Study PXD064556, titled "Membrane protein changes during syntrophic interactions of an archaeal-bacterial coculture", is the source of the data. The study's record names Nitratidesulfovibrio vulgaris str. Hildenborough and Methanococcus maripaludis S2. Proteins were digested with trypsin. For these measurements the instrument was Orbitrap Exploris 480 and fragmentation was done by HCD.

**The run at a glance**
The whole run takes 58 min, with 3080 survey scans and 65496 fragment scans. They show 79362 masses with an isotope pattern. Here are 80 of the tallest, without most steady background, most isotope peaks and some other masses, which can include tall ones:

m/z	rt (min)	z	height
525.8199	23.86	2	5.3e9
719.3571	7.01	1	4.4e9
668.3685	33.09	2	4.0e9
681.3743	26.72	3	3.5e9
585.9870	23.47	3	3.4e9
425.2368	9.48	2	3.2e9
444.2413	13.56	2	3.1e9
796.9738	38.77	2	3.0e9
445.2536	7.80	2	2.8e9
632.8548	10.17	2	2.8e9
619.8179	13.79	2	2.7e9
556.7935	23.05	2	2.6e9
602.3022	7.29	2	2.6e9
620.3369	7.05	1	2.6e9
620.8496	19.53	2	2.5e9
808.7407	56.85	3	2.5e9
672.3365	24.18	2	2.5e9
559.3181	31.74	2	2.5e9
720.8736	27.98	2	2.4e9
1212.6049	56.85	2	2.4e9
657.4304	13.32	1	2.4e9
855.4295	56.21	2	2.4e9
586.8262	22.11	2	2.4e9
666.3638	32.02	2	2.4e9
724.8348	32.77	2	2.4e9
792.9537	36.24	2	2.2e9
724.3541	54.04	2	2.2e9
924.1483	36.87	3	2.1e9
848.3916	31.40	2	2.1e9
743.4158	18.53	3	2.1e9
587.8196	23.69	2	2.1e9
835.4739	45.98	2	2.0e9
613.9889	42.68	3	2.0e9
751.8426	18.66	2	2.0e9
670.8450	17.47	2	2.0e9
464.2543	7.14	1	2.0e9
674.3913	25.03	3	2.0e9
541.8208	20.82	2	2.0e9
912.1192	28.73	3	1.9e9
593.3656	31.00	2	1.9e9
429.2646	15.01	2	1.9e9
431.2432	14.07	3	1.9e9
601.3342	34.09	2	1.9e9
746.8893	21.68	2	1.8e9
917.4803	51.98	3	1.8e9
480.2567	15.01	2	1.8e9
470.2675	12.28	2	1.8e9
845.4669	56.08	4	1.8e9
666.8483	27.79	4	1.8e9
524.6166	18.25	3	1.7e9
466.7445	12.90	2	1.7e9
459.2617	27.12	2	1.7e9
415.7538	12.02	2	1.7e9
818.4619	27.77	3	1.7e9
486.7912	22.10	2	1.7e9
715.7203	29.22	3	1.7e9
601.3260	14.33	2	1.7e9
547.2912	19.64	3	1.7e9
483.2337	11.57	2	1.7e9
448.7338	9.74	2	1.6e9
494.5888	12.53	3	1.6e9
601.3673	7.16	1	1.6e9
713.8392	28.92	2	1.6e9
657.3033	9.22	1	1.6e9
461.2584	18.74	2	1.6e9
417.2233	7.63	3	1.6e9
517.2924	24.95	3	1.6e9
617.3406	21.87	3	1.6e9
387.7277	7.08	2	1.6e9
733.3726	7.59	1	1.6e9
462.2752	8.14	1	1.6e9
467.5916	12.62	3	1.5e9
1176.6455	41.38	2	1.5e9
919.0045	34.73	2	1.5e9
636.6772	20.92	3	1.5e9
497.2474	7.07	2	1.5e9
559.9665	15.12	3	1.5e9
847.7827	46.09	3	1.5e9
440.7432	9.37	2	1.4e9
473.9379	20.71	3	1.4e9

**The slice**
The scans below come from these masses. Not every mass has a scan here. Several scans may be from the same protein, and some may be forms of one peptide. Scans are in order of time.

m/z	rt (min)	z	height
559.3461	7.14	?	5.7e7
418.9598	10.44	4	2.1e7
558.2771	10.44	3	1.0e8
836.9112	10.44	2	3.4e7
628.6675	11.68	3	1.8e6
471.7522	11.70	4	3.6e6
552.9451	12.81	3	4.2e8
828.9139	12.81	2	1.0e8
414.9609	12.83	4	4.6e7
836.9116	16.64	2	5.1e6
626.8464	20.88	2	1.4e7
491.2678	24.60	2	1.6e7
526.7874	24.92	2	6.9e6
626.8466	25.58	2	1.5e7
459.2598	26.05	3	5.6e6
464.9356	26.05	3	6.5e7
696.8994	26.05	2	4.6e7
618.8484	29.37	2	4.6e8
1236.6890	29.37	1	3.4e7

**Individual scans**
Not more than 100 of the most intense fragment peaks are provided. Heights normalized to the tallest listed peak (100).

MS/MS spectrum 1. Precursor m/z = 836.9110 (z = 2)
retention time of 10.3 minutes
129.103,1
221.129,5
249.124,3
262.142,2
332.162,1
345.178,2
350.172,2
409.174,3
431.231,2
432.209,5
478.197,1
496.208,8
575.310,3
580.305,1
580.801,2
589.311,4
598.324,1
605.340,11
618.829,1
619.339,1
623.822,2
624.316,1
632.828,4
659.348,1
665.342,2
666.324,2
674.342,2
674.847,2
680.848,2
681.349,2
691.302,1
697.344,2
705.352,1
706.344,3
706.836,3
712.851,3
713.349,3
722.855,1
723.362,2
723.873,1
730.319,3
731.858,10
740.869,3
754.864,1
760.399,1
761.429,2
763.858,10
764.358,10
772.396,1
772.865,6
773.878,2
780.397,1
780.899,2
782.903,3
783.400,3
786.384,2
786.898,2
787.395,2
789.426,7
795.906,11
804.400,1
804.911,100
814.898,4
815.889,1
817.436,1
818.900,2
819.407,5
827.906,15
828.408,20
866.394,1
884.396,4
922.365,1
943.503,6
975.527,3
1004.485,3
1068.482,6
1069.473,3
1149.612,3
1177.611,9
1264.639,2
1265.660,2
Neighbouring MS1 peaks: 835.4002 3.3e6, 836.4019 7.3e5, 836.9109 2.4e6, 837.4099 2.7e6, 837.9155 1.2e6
Candidates, best first: {"TFTVRPSPGPHSM(ox)DK": "99%"}
From: Small ribosomal subunit protein eS4 (rps4e, P62428)
Peak annotations: 129.103 (y1-H2O), 221.129 (a2), 249.124 (b2), 262.142 (y2), 332.162 (b3-H2O), 345.178 (y3-CH4SO), 350.172 (b3), 409.174 (y3), 431.231 (b4-H2O), 432.209 (y4-CH4SO), 478.197 (y4-H2O), 496.208 (y4), 580.305 (b11-H2O++), 580.801 (b11-NH3++), 589.311 (b11++), 605.340 (b5), 623.822 (b12-H2O++), 624.316 (b12-NH3++), 632.828 (b12++), 666.324 (y6-CH4SO), 697.344 (b13-H2O++), 706.344 (b13++), 712.851 (y13++), 713.349 (y13++ M+1), 730.319 (y6), 761.429 (a7), 763.858 (b14++), 764.358 (b14++ M+1), 772.396 (b7-NH3), 786.384 (y14++), 789.426 (b7), 804.911 (p-CH4SO++), 827.906 (p-H2O++), 828.408 (p-H2O++ M+1), 866.394 (y8-H2O), 884.396 (y8), 943.503 (b9), 1004.485 (y10-CH4SO), 1068.482 (y10), 1149.612 (a11), 1177.611 (b11), 1264.639 (b12)

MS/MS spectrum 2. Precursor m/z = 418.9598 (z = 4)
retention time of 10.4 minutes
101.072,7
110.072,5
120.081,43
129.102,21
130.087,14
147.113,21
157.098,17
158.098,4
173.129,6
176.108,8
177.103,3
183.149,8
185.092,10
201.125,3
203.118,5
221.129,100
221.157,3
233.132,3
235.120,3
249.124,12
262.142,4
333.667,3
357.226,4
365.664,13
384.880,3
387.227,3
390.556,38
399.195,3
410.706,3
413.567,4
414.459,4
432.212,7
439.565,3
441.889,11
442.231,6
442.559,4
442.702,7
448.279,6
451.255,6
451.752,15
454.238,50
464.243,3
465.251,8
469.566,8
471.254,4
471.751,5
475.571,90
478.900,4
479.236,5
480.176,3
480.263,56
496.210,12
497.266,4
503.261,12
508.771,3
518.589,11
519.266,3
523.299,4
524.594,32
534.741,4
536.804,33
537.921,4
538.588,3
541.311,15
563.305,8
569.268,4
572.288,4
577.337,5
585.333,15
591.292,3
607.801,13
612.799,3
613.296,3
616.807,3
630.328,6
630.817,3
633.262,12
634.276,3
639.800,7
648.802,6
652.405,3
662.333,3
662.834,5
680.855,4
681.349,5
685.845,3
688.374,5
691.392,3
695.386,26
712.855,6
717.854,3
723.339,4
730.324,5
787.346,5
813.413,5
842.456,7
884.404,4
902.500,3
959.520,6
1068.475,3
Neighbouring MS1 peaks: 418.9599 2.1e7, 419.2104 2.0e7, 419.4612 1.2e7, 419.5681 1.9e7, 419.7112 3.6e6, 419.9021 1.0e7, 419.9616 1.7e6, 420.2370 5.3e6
Same neutral mass as scan 1, at another charge and at about the same time. The peaks in common include scan 1's b2, y2, y4, y6, y8, y10 and y13++.
Candidates, best first: {"TFTVRPSPGPHSM(ox)DK": "99%"}
From: Small ribosomal subunit protein eS4 (rps4e, P62428)
Peak annotations: 110.072 (H immonium), 120.081 (F immonium), 129.102 (y1-H2O), 130.087 (y1-NH3), 147.113 (y1), 157.098 (int(PS-CO)), 173.129 (int(TV-CO)), 185.092 (int(PS)), 201.125 (int(TV)), 221.129 (a2), 235.120 (int(PH)), 249.124 (b2), 262.142 (y2), 333.667 (y6-CH4SO++), 357.226 (int(TVR)), 365.664 (y6++), 410.706 (y8-CH4SO++), 414.459 (p-H2O++++), 432.212 (y4-CH4SO), 441.889 (y12+++), 442.702 (y8++), 475.571 (y13+++), 496.210 (y4), 524.594 (y14+++), 534.741 (y10++), 569.268 (y5-CH4SO), 612.799 (y11++), 613.296 (y11++ M+1), 630.328 (y12-CH4SO++), 633.262 (y5), 662.333 (y12++), 662.834 (y12++ M+1), 680.855 (y13-CH4SO++), 712.855 (y13++), 730.324 (y6), 787.346 (y7), 884.404 (y8), 1068.475 (y10)

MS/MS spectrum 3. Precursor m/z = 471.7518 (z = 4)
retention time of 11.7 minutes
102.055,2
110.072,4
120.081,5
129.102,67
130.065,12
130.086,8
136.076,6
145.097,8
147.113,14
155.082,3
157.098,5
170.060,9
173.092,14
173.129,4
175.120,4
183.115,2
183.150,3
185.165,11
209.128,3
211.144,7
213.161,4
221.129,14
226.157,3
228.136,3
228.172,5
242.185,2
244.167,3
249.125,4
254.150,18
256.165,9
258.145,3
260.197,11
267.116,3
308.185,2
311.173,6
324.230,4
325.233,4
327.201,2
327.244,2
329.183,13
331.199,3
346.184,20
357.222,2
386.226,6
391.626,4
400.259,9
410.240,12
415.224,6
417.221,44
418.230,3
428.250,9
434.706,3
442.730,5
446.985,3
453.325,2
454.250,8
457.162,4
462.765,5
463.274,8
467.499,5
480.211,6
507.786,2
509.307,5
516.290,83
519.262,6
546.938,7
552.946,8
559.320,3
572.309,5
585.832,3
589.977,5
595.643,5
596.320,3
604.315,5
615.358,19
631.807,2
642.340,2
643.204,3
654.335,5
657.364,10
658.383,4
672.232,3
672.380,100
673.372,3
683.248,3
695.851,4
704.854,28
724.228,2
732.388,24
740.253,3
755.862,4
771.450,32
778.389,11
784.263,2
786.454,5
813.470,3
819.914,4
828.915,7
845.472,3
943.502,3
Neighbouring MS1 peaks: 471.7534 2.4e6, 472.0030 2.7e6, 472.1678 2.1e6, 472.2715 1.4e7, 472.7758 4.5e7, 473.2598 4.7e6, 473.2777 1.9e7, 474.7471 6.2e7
Candidates, best first: {"VKTFTVRPSPGPHSMDK": "95%"}
From: Small ribosomal subunit protein eS4 (rps4e, P62428)
Peak annotations: 110.072 (H immonium), 120.081 (F immonium), 129.102 (y1-H2O), 130.086 (y1-NH3), 147.113 (y1), 211.144 (b2-NH3), 228.172 (b2), 434.706 (y8++), 446.985 (y16++++), 467.499 (p-NH3++++), 480.211 (y4), 519.262 (y14+++), 552.946 (y15+++), 559.320 (b5-H2O), 585.832 (b11++), 595.643 (y16+++), 654.335 (y12++), 695.851 (y13-H2O++), 704.854 (y13++), 778.389 (y14++), 819.914 (y15-H2O++), 828.915 (y15++)
Further peaks fit a co-eluting peptide: ATVGVVAGGGR [z=2] - 173.092 (b2), 175.120 (y1), 329.183 (b4), 346.184 (y4), 417.221 (y5), 428.250 (b5), 516.290 (y6), 615.358 (y7), 672.380 (y8), 771.450 (y9)

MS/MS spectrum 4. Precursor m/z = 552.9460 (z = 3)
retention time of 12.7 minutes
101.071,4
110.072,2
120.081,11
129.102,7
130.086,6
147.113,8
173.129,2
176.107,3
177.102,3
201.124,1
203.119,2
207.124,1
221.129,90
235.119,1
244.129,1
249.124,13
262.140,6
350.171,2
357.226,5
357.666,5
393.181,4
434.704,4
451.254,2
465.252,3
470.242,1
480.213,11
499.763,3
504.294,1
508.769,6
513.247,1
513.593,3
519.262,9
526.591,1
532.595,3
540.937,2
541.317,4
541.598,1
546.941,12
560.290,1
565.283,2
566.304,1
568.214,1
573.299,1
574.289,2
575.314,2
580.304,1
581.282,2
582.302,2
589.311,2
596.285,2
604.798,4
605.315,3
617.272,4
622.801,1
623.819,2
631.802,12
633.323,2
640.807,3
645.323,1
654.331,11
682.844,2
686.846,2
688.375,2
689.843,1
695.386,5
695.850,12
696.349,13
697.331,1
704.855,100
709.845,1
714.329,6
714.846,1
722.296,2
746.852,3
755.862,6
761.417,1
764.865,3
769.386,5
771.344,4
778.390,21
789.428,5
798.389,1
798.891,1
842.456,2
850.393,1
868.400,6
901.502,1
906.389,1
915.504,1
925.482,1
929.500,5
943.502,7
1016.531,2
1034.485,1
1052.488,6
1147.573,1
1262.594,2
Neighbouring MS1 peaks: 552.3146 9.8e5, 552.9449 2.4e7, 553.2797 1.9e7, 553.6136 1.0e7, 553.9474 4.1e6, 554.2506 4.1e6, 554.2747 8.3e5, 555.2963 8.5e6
Against scan 1, this peptide measures about 15.99 Da lighter. Shared peaks include that scan's b2, b3, b7, b9, b11++ and y2. Shifted by that mass, divided by the ion's charge: scan 1's b14++ to 755.862, y3 to 393.181, y4 to 480.213, y6 to 714.329, y8 to 868.400.
Candidates, best first: {"TFTVRPSPGPHSMDK": "99%"}
From: Small ribosomal subunit protein eS4 (rps4e, P62428)
Peak annotations: 110.072 (H immonium), 120.081 (F immonium), 129.102 (y1-H2O), 130.086 (y1-NH3), 147.113 (y1), 173.129 (int(TV-CO)), 201.124 (int(TV)), 207.124 (int(PH-CO)), 221.129 (a2), 235.119 (int(PH)), 244.129 (y2-H2O), 249.124 (b2), 262.140 (y2), 350.171 (b3), 357.226 (int(TVR)), 357.666 (y6++), 393.181 (y3), 434.704 (y8++), 470.242 (y13+++), 480.213 (y4), 504.294 (int(FTVR)), 519.262 (y14+++), 546.941 (p-H2O+++), 580.304 (b11-H2O++), 589.311 (b11++), 596.285 (y11-NH3++), 604.798 (y11++), 617.272 (y5), 623.819 (b12-H2O++), 645.323 (y12-H2O++), 654.331 (y12++), 695.850 (y13-H2O++), 696.349 (y13-NH3++), 704.855 (y13++), 714.329 (y6), 746.852 (b14-H2O++), 755.862 (b14++), 769.386 (y14-H2O++), 771.344 (y7), 778.390 (y14++), 789.428 (b7), 850.393 (y8-H2O), 868.400 (y8), 915.504 (a9), 943.502 (b9), 1052.488 (y10)

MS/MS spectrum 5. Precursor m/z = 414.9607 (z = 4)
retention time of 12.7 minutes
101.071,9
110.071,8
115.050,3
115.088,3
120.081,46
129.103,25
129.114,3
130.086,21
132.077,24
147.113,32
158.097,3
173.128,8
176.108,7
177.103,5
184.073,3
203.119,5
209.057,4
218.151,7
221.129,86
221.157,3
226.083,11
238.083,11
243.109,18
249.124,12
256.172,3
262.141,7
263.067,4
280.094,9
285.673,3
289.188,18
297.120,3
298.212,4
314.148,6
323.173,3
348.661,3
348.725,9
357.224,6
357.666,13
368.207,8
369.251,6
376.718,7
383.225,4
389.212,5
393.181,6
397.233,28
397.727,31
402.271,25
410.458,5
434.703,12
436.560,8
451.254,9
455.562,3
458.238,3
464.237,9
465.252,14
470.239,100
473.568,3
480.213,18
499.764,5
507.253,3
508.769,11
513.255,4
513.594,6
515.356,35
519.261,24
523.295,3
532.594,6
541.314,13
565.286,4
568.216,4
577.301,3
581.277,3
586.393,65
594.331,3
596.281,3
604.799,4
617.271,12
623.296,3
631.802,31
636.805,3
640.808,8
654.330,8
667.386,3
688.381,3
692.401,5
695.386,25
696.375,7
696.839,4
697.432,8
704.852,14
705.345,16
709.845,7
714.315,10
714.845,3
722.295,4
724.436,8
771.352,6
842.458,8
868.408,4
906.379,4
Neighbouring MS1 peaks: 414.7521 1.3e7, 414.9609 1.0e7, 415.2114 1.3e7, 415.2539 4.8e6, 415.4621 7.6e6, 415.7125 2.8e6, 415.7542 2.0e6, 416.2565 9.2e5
The same neutral mass as scan 4, at another charge and at about the same time. Recurring here: that scan's y7, y8, y8++, y11++, y12++, y13++, y13+++ and y14+++.
Candidates, best first: {"TFTVRPSPGPHSMDK": "99%"}
From: Small ribosomal subunit protein eS4 (rps4e, P62428)
Peak annotations: 110.071 (H immonium), 120.081 (F immonium), 129.103 (y1-H2O), 129.114 (R immonium), 130.086 (y1-NH3), 147.113 (y1), 221.129 (a2), 249.124 (b2), 262.141 (y2), 348.661 (y6-H2O++), 357.224 (int(TVR)), 357.666 (y6++), 393.181 (y3), 410.458 (p-H2O++++), 434.703 (y8++), 436.560 (y12+++), 470.239 (y13+++), 480.213 (y4), 519.261 (y14+++), 568.216 (int(PHSMD)), 596.281 (y11-NH3++), 604.799 (y11++), 617.271 (y5), 654.330 (y12++), 704.852 (y13++), 771.352 (y7), 868.408 (y8)

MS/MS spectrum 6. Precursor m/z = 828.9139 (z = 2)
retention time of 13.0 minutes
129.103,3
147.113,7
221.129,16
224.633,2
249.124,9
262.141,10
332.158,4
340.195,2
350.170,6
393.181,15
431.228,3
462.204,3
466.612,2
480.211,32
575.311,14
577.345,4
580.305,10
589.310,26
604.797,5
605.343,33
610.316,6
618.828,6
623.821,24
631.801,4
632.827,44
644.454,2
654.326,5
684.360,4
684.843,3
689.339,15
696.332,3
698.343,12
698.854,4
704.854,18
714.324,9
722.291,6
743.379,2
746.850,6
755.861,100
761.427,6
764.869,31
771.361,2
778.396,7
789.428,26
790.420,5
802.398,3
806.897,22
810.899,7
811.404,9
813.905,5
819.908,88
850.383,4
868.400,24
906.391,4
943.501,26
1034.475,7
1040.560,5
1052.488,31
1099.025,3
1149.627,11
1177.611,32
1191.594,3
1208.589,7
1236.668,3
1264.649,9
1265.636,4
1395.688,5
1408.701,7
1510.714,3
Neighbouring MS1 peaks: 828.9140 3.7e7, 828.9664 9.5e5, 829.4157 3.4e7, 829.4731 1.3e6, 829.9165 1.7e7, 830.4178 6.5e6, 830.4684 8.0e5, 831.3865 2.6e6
The same neutral mass as scan 5, at another charge and at about the same time. Recurring here: scan 5's y1, y2, y3, y4, y8, y11++, y12++ and y13++.
Candidates, best first: {"TFTVRPSPGPHSMDK": "99%"}
From: Small ribosomal subunit protein eS4 (rps4e, P62428)
Peak annotations: 129.103 (y1-H2O), 147.113 (y1), 221.129 (a2), 249.124 (b2), 262.141 (y2), 332.158 (b3-H2O), 350.170 (b3), 393.181 (y3), 431.228 (b4-H2O), 462.204 (y4-H2O), 480.211 (y4), 577.345 (a5), 580.305 (b11-H2O++), 589.310 (b11++), 604.797 (y11++), 605.343 (b5), 623.821 (b12-H2O++), 632.827 (b12++), 654.326 (y12++), 689.339 (b13-H2O++), 698.343 (b13++), 704.854 (y13++), 714.324 (y6), 746.850 (b14-H2O++), 755.861 (b14++), 761.427 (a7), 778.396 (y14++), 789.428 (b7), 819.908 (p-H2O++), 850.383 (y8-H2O), 868.400 (y8), 943.501 (b9), 1034.475 (y10-H2O), 1040.560 (b10), 1052.488 (y10), 1177.611 (b11), 1208.589 (y11), 1264.649 (b12), 1395.688 (b13), 1408.701 (y13), 1510.714 (b14)

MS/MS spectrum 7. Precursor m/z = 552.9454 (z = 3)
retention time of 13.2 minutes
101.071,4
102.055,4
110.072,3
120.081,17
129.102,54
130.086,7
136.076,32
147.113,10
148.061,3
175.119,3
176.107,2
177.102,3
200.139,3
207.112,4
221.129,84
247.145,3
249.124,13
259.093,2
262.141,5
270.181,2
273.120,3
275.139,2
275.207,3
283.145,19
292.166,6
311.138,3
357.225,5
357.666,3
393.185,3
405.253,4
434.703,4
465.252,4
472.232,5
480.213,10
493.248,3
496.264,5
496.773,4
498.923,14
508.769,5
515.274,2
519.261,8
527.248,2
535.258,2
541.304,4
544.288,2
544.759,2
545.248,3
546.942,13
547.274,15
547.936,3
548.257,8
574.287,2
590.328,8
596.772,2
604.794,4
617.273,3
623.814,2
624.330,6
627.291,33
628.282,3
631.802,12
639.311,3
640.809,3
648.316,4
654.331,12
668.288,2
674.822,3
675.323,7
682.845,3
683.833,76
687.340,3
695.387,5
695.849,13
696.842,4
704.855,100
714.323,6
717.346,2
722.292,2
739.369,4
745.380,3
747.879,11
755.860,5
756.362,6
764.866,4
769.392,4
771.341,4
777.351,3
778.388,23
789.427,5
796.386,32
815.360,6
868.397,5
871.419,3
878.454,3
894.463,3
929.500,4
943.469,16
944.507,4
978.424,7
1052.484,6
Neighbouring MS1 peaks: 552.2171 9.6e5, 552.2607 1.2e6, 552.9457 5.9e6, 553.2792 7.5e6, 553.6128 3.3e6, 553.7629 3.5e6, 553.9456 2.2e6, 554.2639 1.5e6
The same neutral mass as scan 5, at another charge and at about the same time. Shared peaks include scan 5's y6++, y7, y8, y8++, y11++, y12++, y13++ and y14+++.
Candidates, best first: {"TFTVRPSPGPHSMDK": "99%"}
From: Small ribosomal subunit protein eS4 (rps4e, P62428)
Peak annotations: 110.072 (H immonium), 120.081 (F immonium), 129.102 (y1-H2O), 130.086 (y1-NH3), 147.113 (y1), 221.129 (a2), 249.124 (b2), 262.141 (y2), 357.225 (int(TVR)), 357.666 (y6++), 393.185 (y3), 434.703 (y8++), 480.213 (y4), 519.261 (y14+++), 546.942 (p-H2O+++), 547.274 (p-NH3+++), 604.794 (y11++), 617.273 (y5), 654.331 (y12++), 695.849 (y13-H2O++), 704.855 (y13++), 714.323 (y6), 755.860 (b14++), 756.362 (b14++ M+1), 771.341 (y7), 778.388 (y14++), 789.427 (b7), 868.397 (y8), 1052.484 (y10)

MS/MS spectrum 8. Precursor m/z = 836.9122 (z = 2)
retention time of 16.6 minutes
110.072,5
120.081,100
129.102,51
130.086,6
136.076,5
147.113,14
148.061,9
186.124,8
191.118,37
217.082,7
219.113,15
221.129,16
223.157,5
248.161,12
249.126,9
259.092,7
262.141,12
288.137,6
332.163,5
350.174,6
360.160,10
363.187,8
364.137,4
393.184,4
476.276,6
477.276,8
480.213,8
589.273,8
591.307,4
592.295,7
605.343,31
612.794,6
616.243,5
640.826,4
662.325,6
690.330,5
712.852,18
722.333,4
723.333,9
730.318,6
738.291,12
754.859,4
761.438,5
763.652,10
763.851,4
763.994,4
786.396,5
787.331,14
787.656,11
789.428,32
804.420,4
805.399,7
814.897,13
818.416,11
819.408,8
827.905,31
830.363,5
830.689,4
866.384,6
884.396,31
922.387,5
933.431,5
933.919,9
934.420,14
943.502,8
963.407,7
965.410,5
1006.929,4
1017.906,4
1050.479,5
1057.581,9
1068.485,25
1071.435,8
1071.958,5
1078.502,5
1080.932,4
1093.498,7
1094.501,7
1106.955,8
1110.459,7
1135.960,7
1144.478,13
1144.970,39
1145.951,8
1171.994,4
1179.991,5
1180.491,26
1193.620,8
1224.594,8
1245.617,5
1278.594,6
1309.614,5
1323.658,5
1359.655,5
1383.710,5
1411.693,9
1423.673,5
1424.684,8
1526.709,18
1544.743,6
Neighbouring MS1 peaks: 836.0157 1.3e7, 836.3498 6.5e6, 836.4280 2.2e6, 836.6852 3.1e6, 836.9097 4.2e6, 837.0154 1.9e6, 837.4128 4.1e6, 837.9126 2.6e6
Candidates, best first: {"TFTVRPSPGPH(ox)SMDK": "45%", "TFTVRPSPGPHSM(ox)DK": "35%", "TFTVRPSPGP(ox)HSMDK": "15%"}
The doubt is over which residue is modified.
From: Small ribosomal subunit protein eS4 (rps4e, P62428)
Peak annotations (top candidate): 110.072 (H immonium), 120.081 (F immonium), 129.102 (y1-H2O), 130.086 (y1-NH3), 147.113 (y1), 221.129 (a2), 249.126 (b2), 262.141 (y2), 332.163 (b3-H2O), 350.174 (b3), 393.184 (y3), 480.213 (y4), 589.273 (int(PSPGPH(ox))), 605.343 (b5), 612.794 (y11++), 616.243 (y5-NH3), 640.826 (b12++), 662.325 (y12++), 712.852 (y13++), 730.318 (y6), 754.859 (b14-H2O++), 761.438 (a7), 763.851 (b14++), 786.396 (y14++), 787.331 (y7), 789.428 (b7), 827.905 (p-H2O++), 866.384 (y8-H2O), 884.396 (y8), 943.502 (b9), 1050.479 (y10-H2O), 1068.485 (y10), 1193.620 (b11), 1224.594 (y11), 1323.658 (y12), 1411.693 (b13), 1424.684 (y13), 1526.709 (b14)

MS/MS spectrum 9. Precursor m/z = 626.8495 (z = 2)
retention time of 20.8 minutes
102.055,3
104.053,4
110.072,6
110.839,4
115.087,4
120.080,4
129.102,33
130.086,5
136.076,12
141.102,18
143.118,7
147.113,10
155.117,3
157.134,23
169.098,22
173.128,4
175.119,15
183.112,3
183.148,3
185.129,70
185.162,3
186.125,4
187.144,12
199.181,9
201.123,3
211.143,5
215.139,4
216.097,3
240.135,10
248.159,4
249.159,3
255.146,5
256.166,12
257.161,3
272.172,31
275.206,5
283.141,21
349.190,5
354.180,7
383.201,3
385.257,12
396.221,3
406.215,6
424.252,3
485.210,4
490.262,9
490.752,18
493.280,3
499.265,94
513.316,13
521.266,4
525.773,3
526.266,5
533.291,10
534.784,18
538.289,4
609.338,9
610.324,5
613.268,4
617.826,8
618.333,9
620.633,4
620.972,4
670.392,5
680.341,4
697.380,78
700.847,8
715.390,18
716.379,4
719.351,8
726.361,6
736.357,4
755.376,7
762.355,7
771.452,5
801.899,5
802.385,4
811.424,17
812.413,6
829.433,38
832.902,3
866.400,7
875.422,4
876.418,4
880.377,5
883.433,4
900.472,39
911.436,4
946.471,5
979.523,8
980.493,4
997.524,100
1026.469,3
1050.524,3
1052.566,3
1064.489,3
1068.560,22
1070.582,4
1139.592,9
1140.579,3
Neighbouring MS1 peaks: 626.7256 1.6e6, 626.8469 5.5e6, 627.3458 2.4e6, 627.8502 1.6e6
Candidates, best first: {"LAAPANW(ox)QLPR": "90%"}
From: Small ribosomal subunit protein eS4 (rps4e, P62428)
Peak annotations: 141.102 (int(AP-CO)), 157.134 (a2), 169.098 (int(AP)), 175.119 (y1), 183.148 (int(LP-CO)), 185.129 (b2), 211.143 (int(LP)), 240.135 (int(AAP)), 255.146 (y2-NH3), 256.166 (b3), 272.172 (y2), 283.141 (int(PAN)), 354.180 (int(APAN)), 385.257 (y3), 424.252 (b5), 490.752 (y8-NH3++), 499.265 (y8++), 513.316 (y4), 526.266 (y9-NH3++), 534.784 (y9++), 618.333 (p-NH3++), 715.390 (y5), 726.361 (int(PANW(ox)QL)), 812.413 (y6-NH3), 829.433 (y6), 900.472 (y7), 980.493 (y8-NH3), 997.524 (y8), 1068.560 (y9), 1139.592 (y10)

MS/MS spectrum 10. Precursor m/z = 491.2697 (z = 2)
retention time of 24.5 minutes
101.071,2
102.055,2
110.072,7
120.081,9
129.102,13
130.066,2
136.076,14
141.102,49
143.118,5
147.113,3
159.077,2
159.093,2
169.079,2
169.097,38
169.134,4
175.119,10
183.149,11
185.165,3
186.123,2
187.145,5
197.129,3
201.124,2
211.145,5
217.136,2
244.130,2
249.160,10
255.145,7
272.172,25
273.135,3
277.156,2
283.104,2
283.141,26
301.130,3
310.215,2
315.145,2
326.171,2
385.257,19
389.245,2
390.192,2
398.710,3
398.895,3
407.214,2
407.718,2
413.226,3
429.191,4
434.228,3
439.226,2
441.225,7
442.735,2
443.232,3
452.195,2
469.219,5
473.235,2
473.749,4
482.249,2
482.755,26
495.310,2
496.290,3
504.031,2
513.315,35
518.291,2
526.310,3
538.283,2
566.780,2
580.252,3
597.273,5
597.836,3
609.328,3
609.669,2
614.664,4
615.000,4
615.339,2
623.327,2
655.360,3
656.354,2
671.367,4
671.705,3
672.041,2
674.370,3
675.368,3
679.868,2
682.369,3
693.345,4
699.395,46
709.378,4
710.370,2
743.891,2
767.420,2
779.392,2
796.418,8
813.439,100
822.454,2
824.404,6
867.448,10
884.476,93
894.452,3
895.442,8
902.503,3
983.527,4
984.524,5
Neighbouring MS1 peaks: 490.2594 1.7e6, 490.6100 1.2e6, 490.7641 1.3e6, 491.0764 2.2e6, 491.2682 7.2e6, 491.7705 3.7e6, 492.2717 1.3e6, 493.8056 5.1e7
Against scan 9, the neutral mass is about 271.16 Da lighter. Recurring here: that scan's y1, y2, y3 and y4.
Candidates, best first: {"PANWQLPR": "99%"}
From: Small ribosomal subunit protein eS4 (rps4e, P62428)
Peak annotations: 101.071 (Q immonium), 141.102 (a2), 159.093 (W immonium), 169.097 (b2), 175.119 (y1), 183.149 (int(LP-CO)), 211.145 (int(LP)), 255.145 (a3), 272.172 (y2), 273.135 (int(NW-CO)), 283.141 (b3), 301.130 (int(NW)), 315.145 (int(WQ)), 385.257 (y3), 398.710 (y6-NH3++), 429.191 (int(NWQ)), 434.228 (y7-NH3++), 441.225 (a4), 452.195 (b4-NH3), 469.219 (b4), 482.755 (p-NH3++), 496.290 (y4-NH3), 513.315 (y4), 580.252 (b5-NH3), 597.273 (b5), 682.369 (y5-NH3), 699.395 (y5), 710.370 (b6), 796.418 (y6-NH3), 813.439 (y6), 867.448 (y7-NH3), 884.476 (y7)

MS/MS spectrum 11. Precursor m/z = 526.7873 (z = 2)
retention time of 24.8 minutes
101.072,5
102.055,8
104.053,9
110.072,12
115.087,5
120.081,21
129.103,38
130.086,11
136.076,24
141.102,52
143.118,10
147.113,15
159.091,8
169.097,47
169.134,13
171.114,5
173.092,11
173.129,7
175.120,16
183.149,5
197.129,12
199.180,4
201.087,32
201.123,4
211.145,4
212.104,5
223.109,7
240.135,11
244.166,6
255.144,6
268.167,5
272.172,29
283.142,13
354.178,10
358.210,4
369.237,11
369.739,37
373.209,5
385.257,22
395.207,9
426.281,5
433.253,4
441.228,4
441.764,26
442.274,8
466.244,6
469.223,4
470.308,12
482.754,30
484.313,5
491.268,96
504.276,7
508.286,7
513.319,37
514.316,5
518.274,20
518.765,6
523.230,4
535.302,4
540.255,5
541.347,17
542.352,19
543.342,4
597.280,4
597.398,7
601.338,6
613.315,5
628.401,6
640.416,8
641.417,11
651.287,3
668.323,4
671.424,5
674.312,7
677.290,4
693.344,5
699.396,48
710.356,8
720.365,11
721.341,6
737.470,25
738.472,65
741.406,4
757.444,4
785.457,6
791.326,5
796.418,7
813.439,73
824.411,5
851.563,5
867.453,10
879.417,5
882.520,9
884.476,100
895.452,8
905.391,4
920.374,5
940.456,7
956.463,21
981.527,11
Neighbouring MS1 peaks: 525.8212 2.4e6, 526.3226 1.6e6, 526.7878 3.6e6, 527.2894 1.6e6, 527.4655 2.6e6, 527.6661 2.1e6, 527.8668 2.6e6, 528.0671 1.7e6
Against scan 10, the neutral mass is about 71.04 Da heavier. Recurring here: that scan's y1, y2, y3, y4, y5, y6 and y7. Shifted by that mass: that scan's b2 to 240.135 (b3 here), b3 to 354.178 (b4 here), b4 to 540.255 (b5 here).
Candidates, best first: {"APANWQLPR": "99%"}
From: Small ribosomal subunit protein eS4 (rps4e, P62428)
Peak annotations: 101.072 (Q immonium), 141.102 (a2), 159.091 (W immonium), 169.097 (b2), 175.120 (y1), 183.149 (int(LP-CO)), 211.145 (int(LP)), 240.135 (b3), 255.144 (y2-NH3), 272.172 (y2), 283.142 (int(PAN)), 354.178 (b4), 385.257 (y3), 469.223 (int(PANW)), 482.754 (y8-NH3++), 491.268 (y8++), 513.319 (y4), 518.274 (p-NH3++), 523.230 (b5-NH3), 540.255 (b5), 597.280 (int(PANWQ)), 651.287 (b6-NH3), 699.396 (y5), 796.418 (y6-NH3), 813.439 (y6), 867.453 (y7-NH3), 884.476 (y7), 981.527 (y8)

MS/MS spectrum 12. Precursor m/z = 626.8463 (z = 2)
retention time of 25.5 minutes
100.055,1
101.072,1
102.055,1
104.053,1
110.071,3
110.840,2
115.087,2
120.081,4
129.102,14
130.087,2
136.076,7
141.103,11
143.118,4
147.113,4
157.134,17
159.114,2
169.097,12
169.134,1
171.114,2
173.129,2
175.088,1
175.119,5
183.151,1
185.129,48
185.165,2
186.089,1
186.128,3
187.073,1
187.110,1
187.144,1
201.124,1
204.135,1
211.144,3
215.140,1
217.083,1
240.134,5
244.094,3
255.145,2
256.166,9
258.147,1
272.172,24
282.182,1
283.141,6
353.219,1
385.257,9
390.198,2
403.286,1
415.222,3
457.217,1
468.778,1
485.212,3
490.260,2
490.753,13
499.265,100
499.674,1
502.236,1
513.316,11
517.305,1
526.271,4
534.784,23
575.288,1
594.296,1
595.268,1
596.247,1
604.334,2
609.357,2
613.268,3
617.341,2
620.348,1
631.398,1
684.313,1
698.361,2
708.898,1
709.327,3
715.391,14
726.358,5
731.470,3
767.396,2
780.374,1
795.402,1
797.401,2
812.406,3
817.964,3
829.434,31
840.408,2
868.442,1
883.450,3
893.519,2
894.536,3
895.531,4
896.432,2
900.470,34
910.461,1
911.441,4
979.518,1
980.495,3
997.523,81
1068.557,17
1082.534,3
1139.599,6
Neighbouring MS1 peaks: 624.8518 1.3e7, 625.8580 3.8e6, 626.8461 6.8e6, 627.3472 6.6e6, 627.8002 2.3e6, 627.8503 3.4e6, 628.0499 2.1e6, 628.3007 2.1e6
The same precursor as scan 9, but 5 min later. Recurring here: scan 9's y5, y6, y7, y8, y8++, y9, y9++ and y10.
Candidates, best first: {"LAAPANW(ox)QLPR": "90%"}
From: Small ribosomal subunit protein eS4 (rps4e, P62428)
Peak annotations: 101.072 (Q immonium), 141.103 (int(AP-CO)), 157.134 (a2), 169.097 (int(AP)), 175.119 (y1), 183.151 (int(LP-CO)), 185.129 (b2), 186.089 (int(AN)), 211.144 (int(LP)), 240.134 (int(AAP)), 255.145 (y2-NH3), 256.166 (b3), 272.172 (y2), 283.141 (int(PAN)), 353.219 (b4), 385.257 (y3), 415.222 (y6++), 485.212 (int(PANW(ox))), 490.753 (y8-NH3++), 499.265 (y8++), 513.316 (y4), 526.271 (y9-NH3++), 534.784 (y9++), 698.361 (y5-NH3), 715.391 (y5), 726.358 (int(PANW(ox)QL)), 812.406 (y6-NH3), 829.434 (y6), 883.450 (y7-NH3), 900.470 (y7), 980.495 (y8-NH3), 997.523 (y8), 1068.557 (y9), 1139.599 (y10)

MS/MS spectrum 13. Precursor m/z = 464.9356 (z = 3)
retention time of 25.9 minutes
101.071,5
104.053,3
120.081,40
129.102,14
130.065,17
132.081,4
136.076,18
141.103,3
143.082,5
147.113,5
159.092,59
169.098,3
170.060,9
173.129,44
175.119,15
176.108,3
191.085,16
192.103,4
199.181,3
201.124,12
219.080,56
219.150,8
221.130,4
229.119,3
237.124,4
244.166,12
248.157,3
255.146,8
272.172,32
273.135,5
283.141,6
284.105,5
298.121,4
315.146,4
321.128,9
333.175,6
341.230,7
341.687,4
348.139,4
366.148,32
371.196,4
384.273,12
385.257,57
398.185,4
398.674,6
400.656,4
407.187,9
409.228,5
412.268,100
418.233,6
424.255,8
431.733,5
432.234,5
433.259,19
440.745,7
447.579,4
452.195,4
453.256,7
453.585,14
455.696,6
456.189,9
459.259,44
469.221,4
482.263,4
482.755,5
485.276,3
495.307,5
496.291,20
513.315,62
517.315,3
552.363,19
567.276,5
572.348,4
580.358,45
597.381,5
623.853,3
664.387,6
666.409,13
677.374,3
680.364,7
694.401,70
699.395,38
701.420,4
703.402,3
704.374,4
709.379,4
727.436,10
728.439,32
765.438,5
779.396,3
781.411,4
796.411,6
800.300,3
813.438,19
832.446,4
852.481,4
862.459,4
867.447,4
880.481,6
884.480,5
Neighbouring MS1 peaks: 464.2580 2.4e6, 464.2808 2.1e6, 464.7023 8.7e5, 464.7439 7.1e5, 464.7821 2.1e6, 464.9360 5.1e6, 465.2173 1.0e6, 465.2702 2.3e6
Compared with scan 11, this peptide measures about 340.22 Da heavier. Recurring here: scan 11's y1, y2, y3, y4, y5, y6 and y7. Shifted by that mass: scan 11's b3 to 580.358 (b6 here), b4 to 694.401 (b7 here), b5 to 880.481 (b8 here).
Candidates, best first: {"RLAAPANWQLPR": "99%"}
From: Small ribosomal subunit protein eS4 (rps4e, P62428)
Peak annotations: 101.071 (Q immonium), 141.103 (int(AP-CO)), 143.082 (int(AA)), 159.092 (W immonium), 169.098 (int(AP)), 175.119 (y1), 255.146 (y2-NH3), 272.172 (y2), 283.141 (int(PAN)), 315.146 (int(WQ)), 341.230 (b3), 341.687 (y5-NH3++), 384.273 (a4), 385.257 (y3), 412.268 (b4), 432.234 (b8-NH3++), 440.745 (b8++), 459.259 (p-NH3+++), 469.221 (int(PANW)), 482.755 (y8-NH3++), 495.307 (y4-H2O), 496.291 (y4-NH3), 513.315 (y4), 552.363 (a6), 580.358 (b6), 666.409 (a7), 677.374 (b7-NH3), 694.401 (b7), 699.395 (y5), 796.411 (y6-NH3), 813.438 (y6), 852.481 (a8), 867.447 (y7-NH3), 880.481 (b8), 884.480 (y7)

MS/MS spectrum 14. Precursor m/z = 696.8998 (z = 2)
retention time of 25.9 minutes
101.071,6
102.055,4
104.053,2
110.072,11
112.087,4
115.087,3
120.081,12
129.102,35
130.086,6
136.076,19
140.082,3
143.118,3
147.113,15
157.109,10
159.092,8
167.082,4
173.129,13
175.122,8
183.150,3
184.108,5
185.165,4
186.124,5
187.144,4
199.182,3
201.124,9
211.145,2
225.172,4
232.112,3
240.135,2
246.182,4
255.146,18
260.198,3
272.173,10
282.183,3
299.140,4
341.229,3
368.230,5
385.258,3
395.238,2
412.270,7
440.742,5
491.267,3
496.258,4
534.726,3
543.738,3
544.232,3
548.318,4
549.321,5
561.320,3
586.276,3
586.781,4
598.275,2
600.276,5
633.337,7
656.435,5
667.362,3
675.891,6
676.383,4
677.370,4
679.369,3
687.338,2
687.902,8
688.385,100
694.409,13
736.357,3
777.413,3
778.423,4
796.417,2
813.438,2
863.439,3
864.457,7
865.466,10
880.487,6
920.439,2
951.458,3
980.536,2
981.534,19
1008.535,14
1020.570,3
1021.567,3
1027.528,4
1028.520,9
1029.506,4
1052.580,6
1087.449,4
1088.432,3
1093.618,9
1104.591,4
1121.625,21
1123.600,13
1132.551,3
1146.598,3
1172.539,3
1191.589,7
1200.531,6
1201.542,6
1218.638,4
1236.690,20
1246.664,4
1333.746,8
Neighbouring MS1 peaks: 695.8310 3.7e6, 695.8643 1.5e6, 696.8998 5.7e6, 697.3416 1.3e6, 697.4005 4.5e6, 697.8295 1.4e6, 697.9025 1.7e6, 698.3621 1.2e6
The same neutral mass as scan 13, in a different charge state and at about the same time. Recurring here: scan 13's b4, b7, b8, b8++, y1, y2, y3 and y6.
Candidates, best first: {"RLAAPANWQLPR": "99%"}
From: Small ribosomal subunit protein eS4 (rps4e, P62428)
Peak annotations: 101.071 (Q immonium), 112.087 (R-NH3 immonium), 157.109 (y1-H2O), 159.092 (W immonium), 175.122 (y1), 183.150 (int(LP-CO)), 211.145 (int(LP)), 240.135 (int(AAP)), 255.146 (y2-NH3), 272.173 (y2), 341.229 (b3), 368.230 (y3-NH3), 385.258 (y3), 395.238 (b4-NH3), 412.270 (b4), 440.742 (b8++), 491.267 (y8++), 496.258 (b9-NH3++), 561.320 (b10++), 676.383 (b7-H2O), 677.370 (b7-NH3), 687.902 (p-H2O++), 688.385 (p-NH3++), 694.409 (b7), 796.417 (y6-NH3), 813.438 (y6), 863.439 (b8-NH3), 880.487 (b8), 981.534 (y8), 1008.535 (b9), 1052.580 (y9), 1104.591 (b10-NH3), 1121.625 (b10), 1123.600 (y10), 1236.690 (y11)

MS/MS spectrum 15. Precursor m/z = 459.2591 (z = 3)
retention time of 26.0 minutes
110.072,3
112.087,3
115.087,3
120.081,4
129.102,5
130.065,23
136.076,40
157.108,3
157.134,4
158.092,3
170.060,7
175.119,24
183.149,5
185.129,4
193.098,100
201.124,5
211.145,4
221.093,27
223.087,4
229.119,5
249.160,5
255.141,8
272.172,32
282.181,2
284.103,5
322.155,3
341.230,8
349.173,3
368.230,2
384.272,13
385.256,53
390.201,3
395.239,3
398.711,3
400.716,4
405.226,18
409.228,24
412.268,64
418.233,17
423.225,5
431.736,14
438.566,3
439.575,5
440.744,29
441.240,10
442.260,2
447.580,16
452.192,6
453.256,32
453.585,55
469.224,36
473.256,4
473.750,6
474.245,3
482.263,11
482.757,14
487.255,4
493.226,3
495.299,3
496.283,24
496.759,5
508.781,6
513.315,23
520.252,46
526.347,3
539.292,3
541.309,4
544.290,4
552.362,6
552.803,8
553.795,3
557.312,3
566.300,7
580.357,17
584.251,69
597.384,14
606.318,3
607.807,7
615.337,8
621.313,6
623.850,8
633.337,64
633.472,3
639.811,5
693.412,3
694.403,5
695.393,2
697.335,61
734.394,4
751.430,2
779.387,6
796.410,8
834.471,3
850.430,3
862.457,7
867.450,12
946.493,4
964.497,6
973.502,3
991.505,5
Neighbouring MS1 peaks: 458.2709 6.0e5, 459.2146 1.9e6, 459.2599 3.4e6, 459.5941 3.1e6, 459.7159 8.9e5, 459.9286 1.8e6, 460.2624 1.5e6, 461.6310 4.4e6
Candidates, best first: {"RLAAPAN(-nh3)WQLPR": "40%", "RLAAPANWQ(-nh3)LPR": "25%"}
The doubt is over which residue is modified.
From: Small ribosomal subunit protein eS4 (rps4e, P62428), if the peptide is right
Peak annotations (top candidate): 112.087 (R-NH3 immonium), 157.108 (y1-H2O), 158.092 (y1-NH3), 175.119 (y1), 272.172 (y2), 341.230 (b3), 368.230 (y3-NH3), 384.272 (a4), 385.256 (y3), 390.201 (y6-NH3++), 395.239 (b4-NH3), 398.711 (y6++), 412.268 (b4), 423.225 (b8-H2O++), 452.192 (int(PAN(-nh3)W)), 453.256 (p-H2O+++), 453.585 (p-NH3+++), 474.245 (y8-NH3++), 482.757 (y8++), 487.255 (b9-H2O++), 496.283 (y4-NH3), 513.315 (y4), 544.290 (b10-NH3++), 552.362 (a6), 552.803 (b10++), 553.795 (y10++), 580.357 (b6), 779.387 (y6-NH3), 796.410 (y6), 850.430 (y7-NH3), 867.450 (y7), 964.497 (y8), 973.502 (b9-H2O), 991.505 (b9)

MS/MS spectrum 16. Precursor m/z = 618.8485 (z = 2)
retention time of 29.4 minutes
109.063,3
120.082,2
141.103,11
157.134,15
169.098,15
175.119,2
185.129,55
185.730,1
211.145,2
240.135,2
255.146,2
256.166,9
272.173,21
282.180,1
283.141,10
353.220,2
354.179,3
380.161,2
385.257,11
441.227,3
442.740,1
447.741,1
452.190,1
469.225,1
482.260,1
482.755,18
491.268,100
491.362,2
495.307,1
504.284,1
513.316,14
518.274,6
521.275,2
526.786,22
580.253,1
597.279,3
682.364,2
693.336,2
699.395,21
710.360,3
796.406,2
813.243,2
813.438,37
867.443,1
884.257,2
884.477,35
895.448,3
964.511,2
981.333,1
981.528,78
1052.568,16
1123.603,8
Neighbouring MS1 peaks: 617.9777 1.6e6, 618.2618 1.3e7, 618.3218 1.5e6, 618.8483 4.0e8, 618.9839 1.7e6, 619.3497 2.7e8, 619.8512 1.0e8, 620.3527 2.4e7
Against scan 12, the neutral mass is about 16.00 Da lighter. The peaks in common include that scan's b2, b3, b4, y1, y2, y3 and y4. Moved by the same mass, divided by the ion's charge: that scan's y5 to 699.395, y6 to 813.438, y7 to 884.477, y8 to 981.528, y8++ to 491.268.
Candidates, best first: {"LAAPANWQLPR": "99%"}
From: Small ribosomal subunit protein eS4 (rps4e, P62428)
Peak annotations: 141.103 (int(AP-CO)), 157.134 (a2), 169.098 (int(AP)), 175.119 (y1), 185.129 (b2), 211.145 (int(LP)), 240.135 (int(AAP)), 255.146 (y2-NH3), 256.166 (b3), 272.173 (y2), 283.141 (int(PAN)), 353.220 (b4), 354.179 (int(APAN)), 385.257 (y3), 442.740 (y7++), 482.755 (y8-NH3++), 491.268 (y8++), 495.307 (y4-H2O), 513.316 (y4), 518.274 (y9-NH3++), 521.275 (b6-NH3), 526.786 (y9++), 597.279 (int(PANWQ)), 682.364 (y5-NH3), 699.395 (y5), 710.360 (int(PANWQL)), 796.406 (y6-NH3), 813.438 (y6), 867.443 (y7-NH3), 884.477 (y7), 981.528 (y8), 1052.568 (y9), 1123.603 (y10)

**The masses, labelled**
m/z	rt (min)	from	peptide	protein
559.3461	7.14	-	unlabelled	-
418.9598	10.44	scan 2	TFTVRPSPGPHSM(ox)DK	rps4e
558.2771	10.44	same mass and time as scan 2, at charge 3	TFTVRPSPGPHSM(ox)DK	rps4e
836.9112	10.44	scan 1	TFTVRPSPGPHSM(ox)DK	rps4e
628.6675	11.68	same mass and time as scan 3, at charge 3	VKTFTVRPSPGPHSMDK	rps4e
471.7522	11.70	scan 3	VKTFTVRPSPGPHSMDK	rps4e
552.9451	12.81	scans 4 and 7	TFTVRPSPGPHSMDK	rps4e
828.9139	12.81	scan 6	TFTVRPSPGPHSMDK	rps4e
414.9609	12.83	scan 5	TFTVRPSPGPHSMDK	rps4e
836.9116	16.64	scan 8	TFTVRPSPGPH(ox)SMDK (site uncertain)	rps4e
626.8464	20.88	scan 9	LAAPANW(ox)QLPR	rps4e
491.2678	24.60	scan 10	PANWQLPR	rps4e
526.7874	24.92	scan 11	APANWQLPR	rps4e
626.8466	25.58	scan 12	LAAPANW(ox)QLPR	rps4e
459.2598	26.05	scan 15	RLAAPAN(-nh3)WQLPR (only a guess)	rps4e, if the peptide is right
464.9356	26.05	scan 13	RLAAPANWQLPR	rps4e
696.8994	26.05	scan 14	RLAAPANWQLPR	rps4e
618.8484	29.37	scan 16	LAAPANWQLPR	rps4e
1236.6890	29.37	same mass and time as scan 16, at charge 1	LAAPANWQLPR	rps4e

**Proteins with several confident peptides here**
- Scans 1, 2, 3, 4, 5, 6, 7, 8, 9, 10, 11, 12, 13, 14 and 16: 6 peptides of Small ribosomal subunit protein eS4 (rps4e, P62428). These scans cover residues 12-23 and 25-41 of its 244 residues. Scan 15 may belong here too.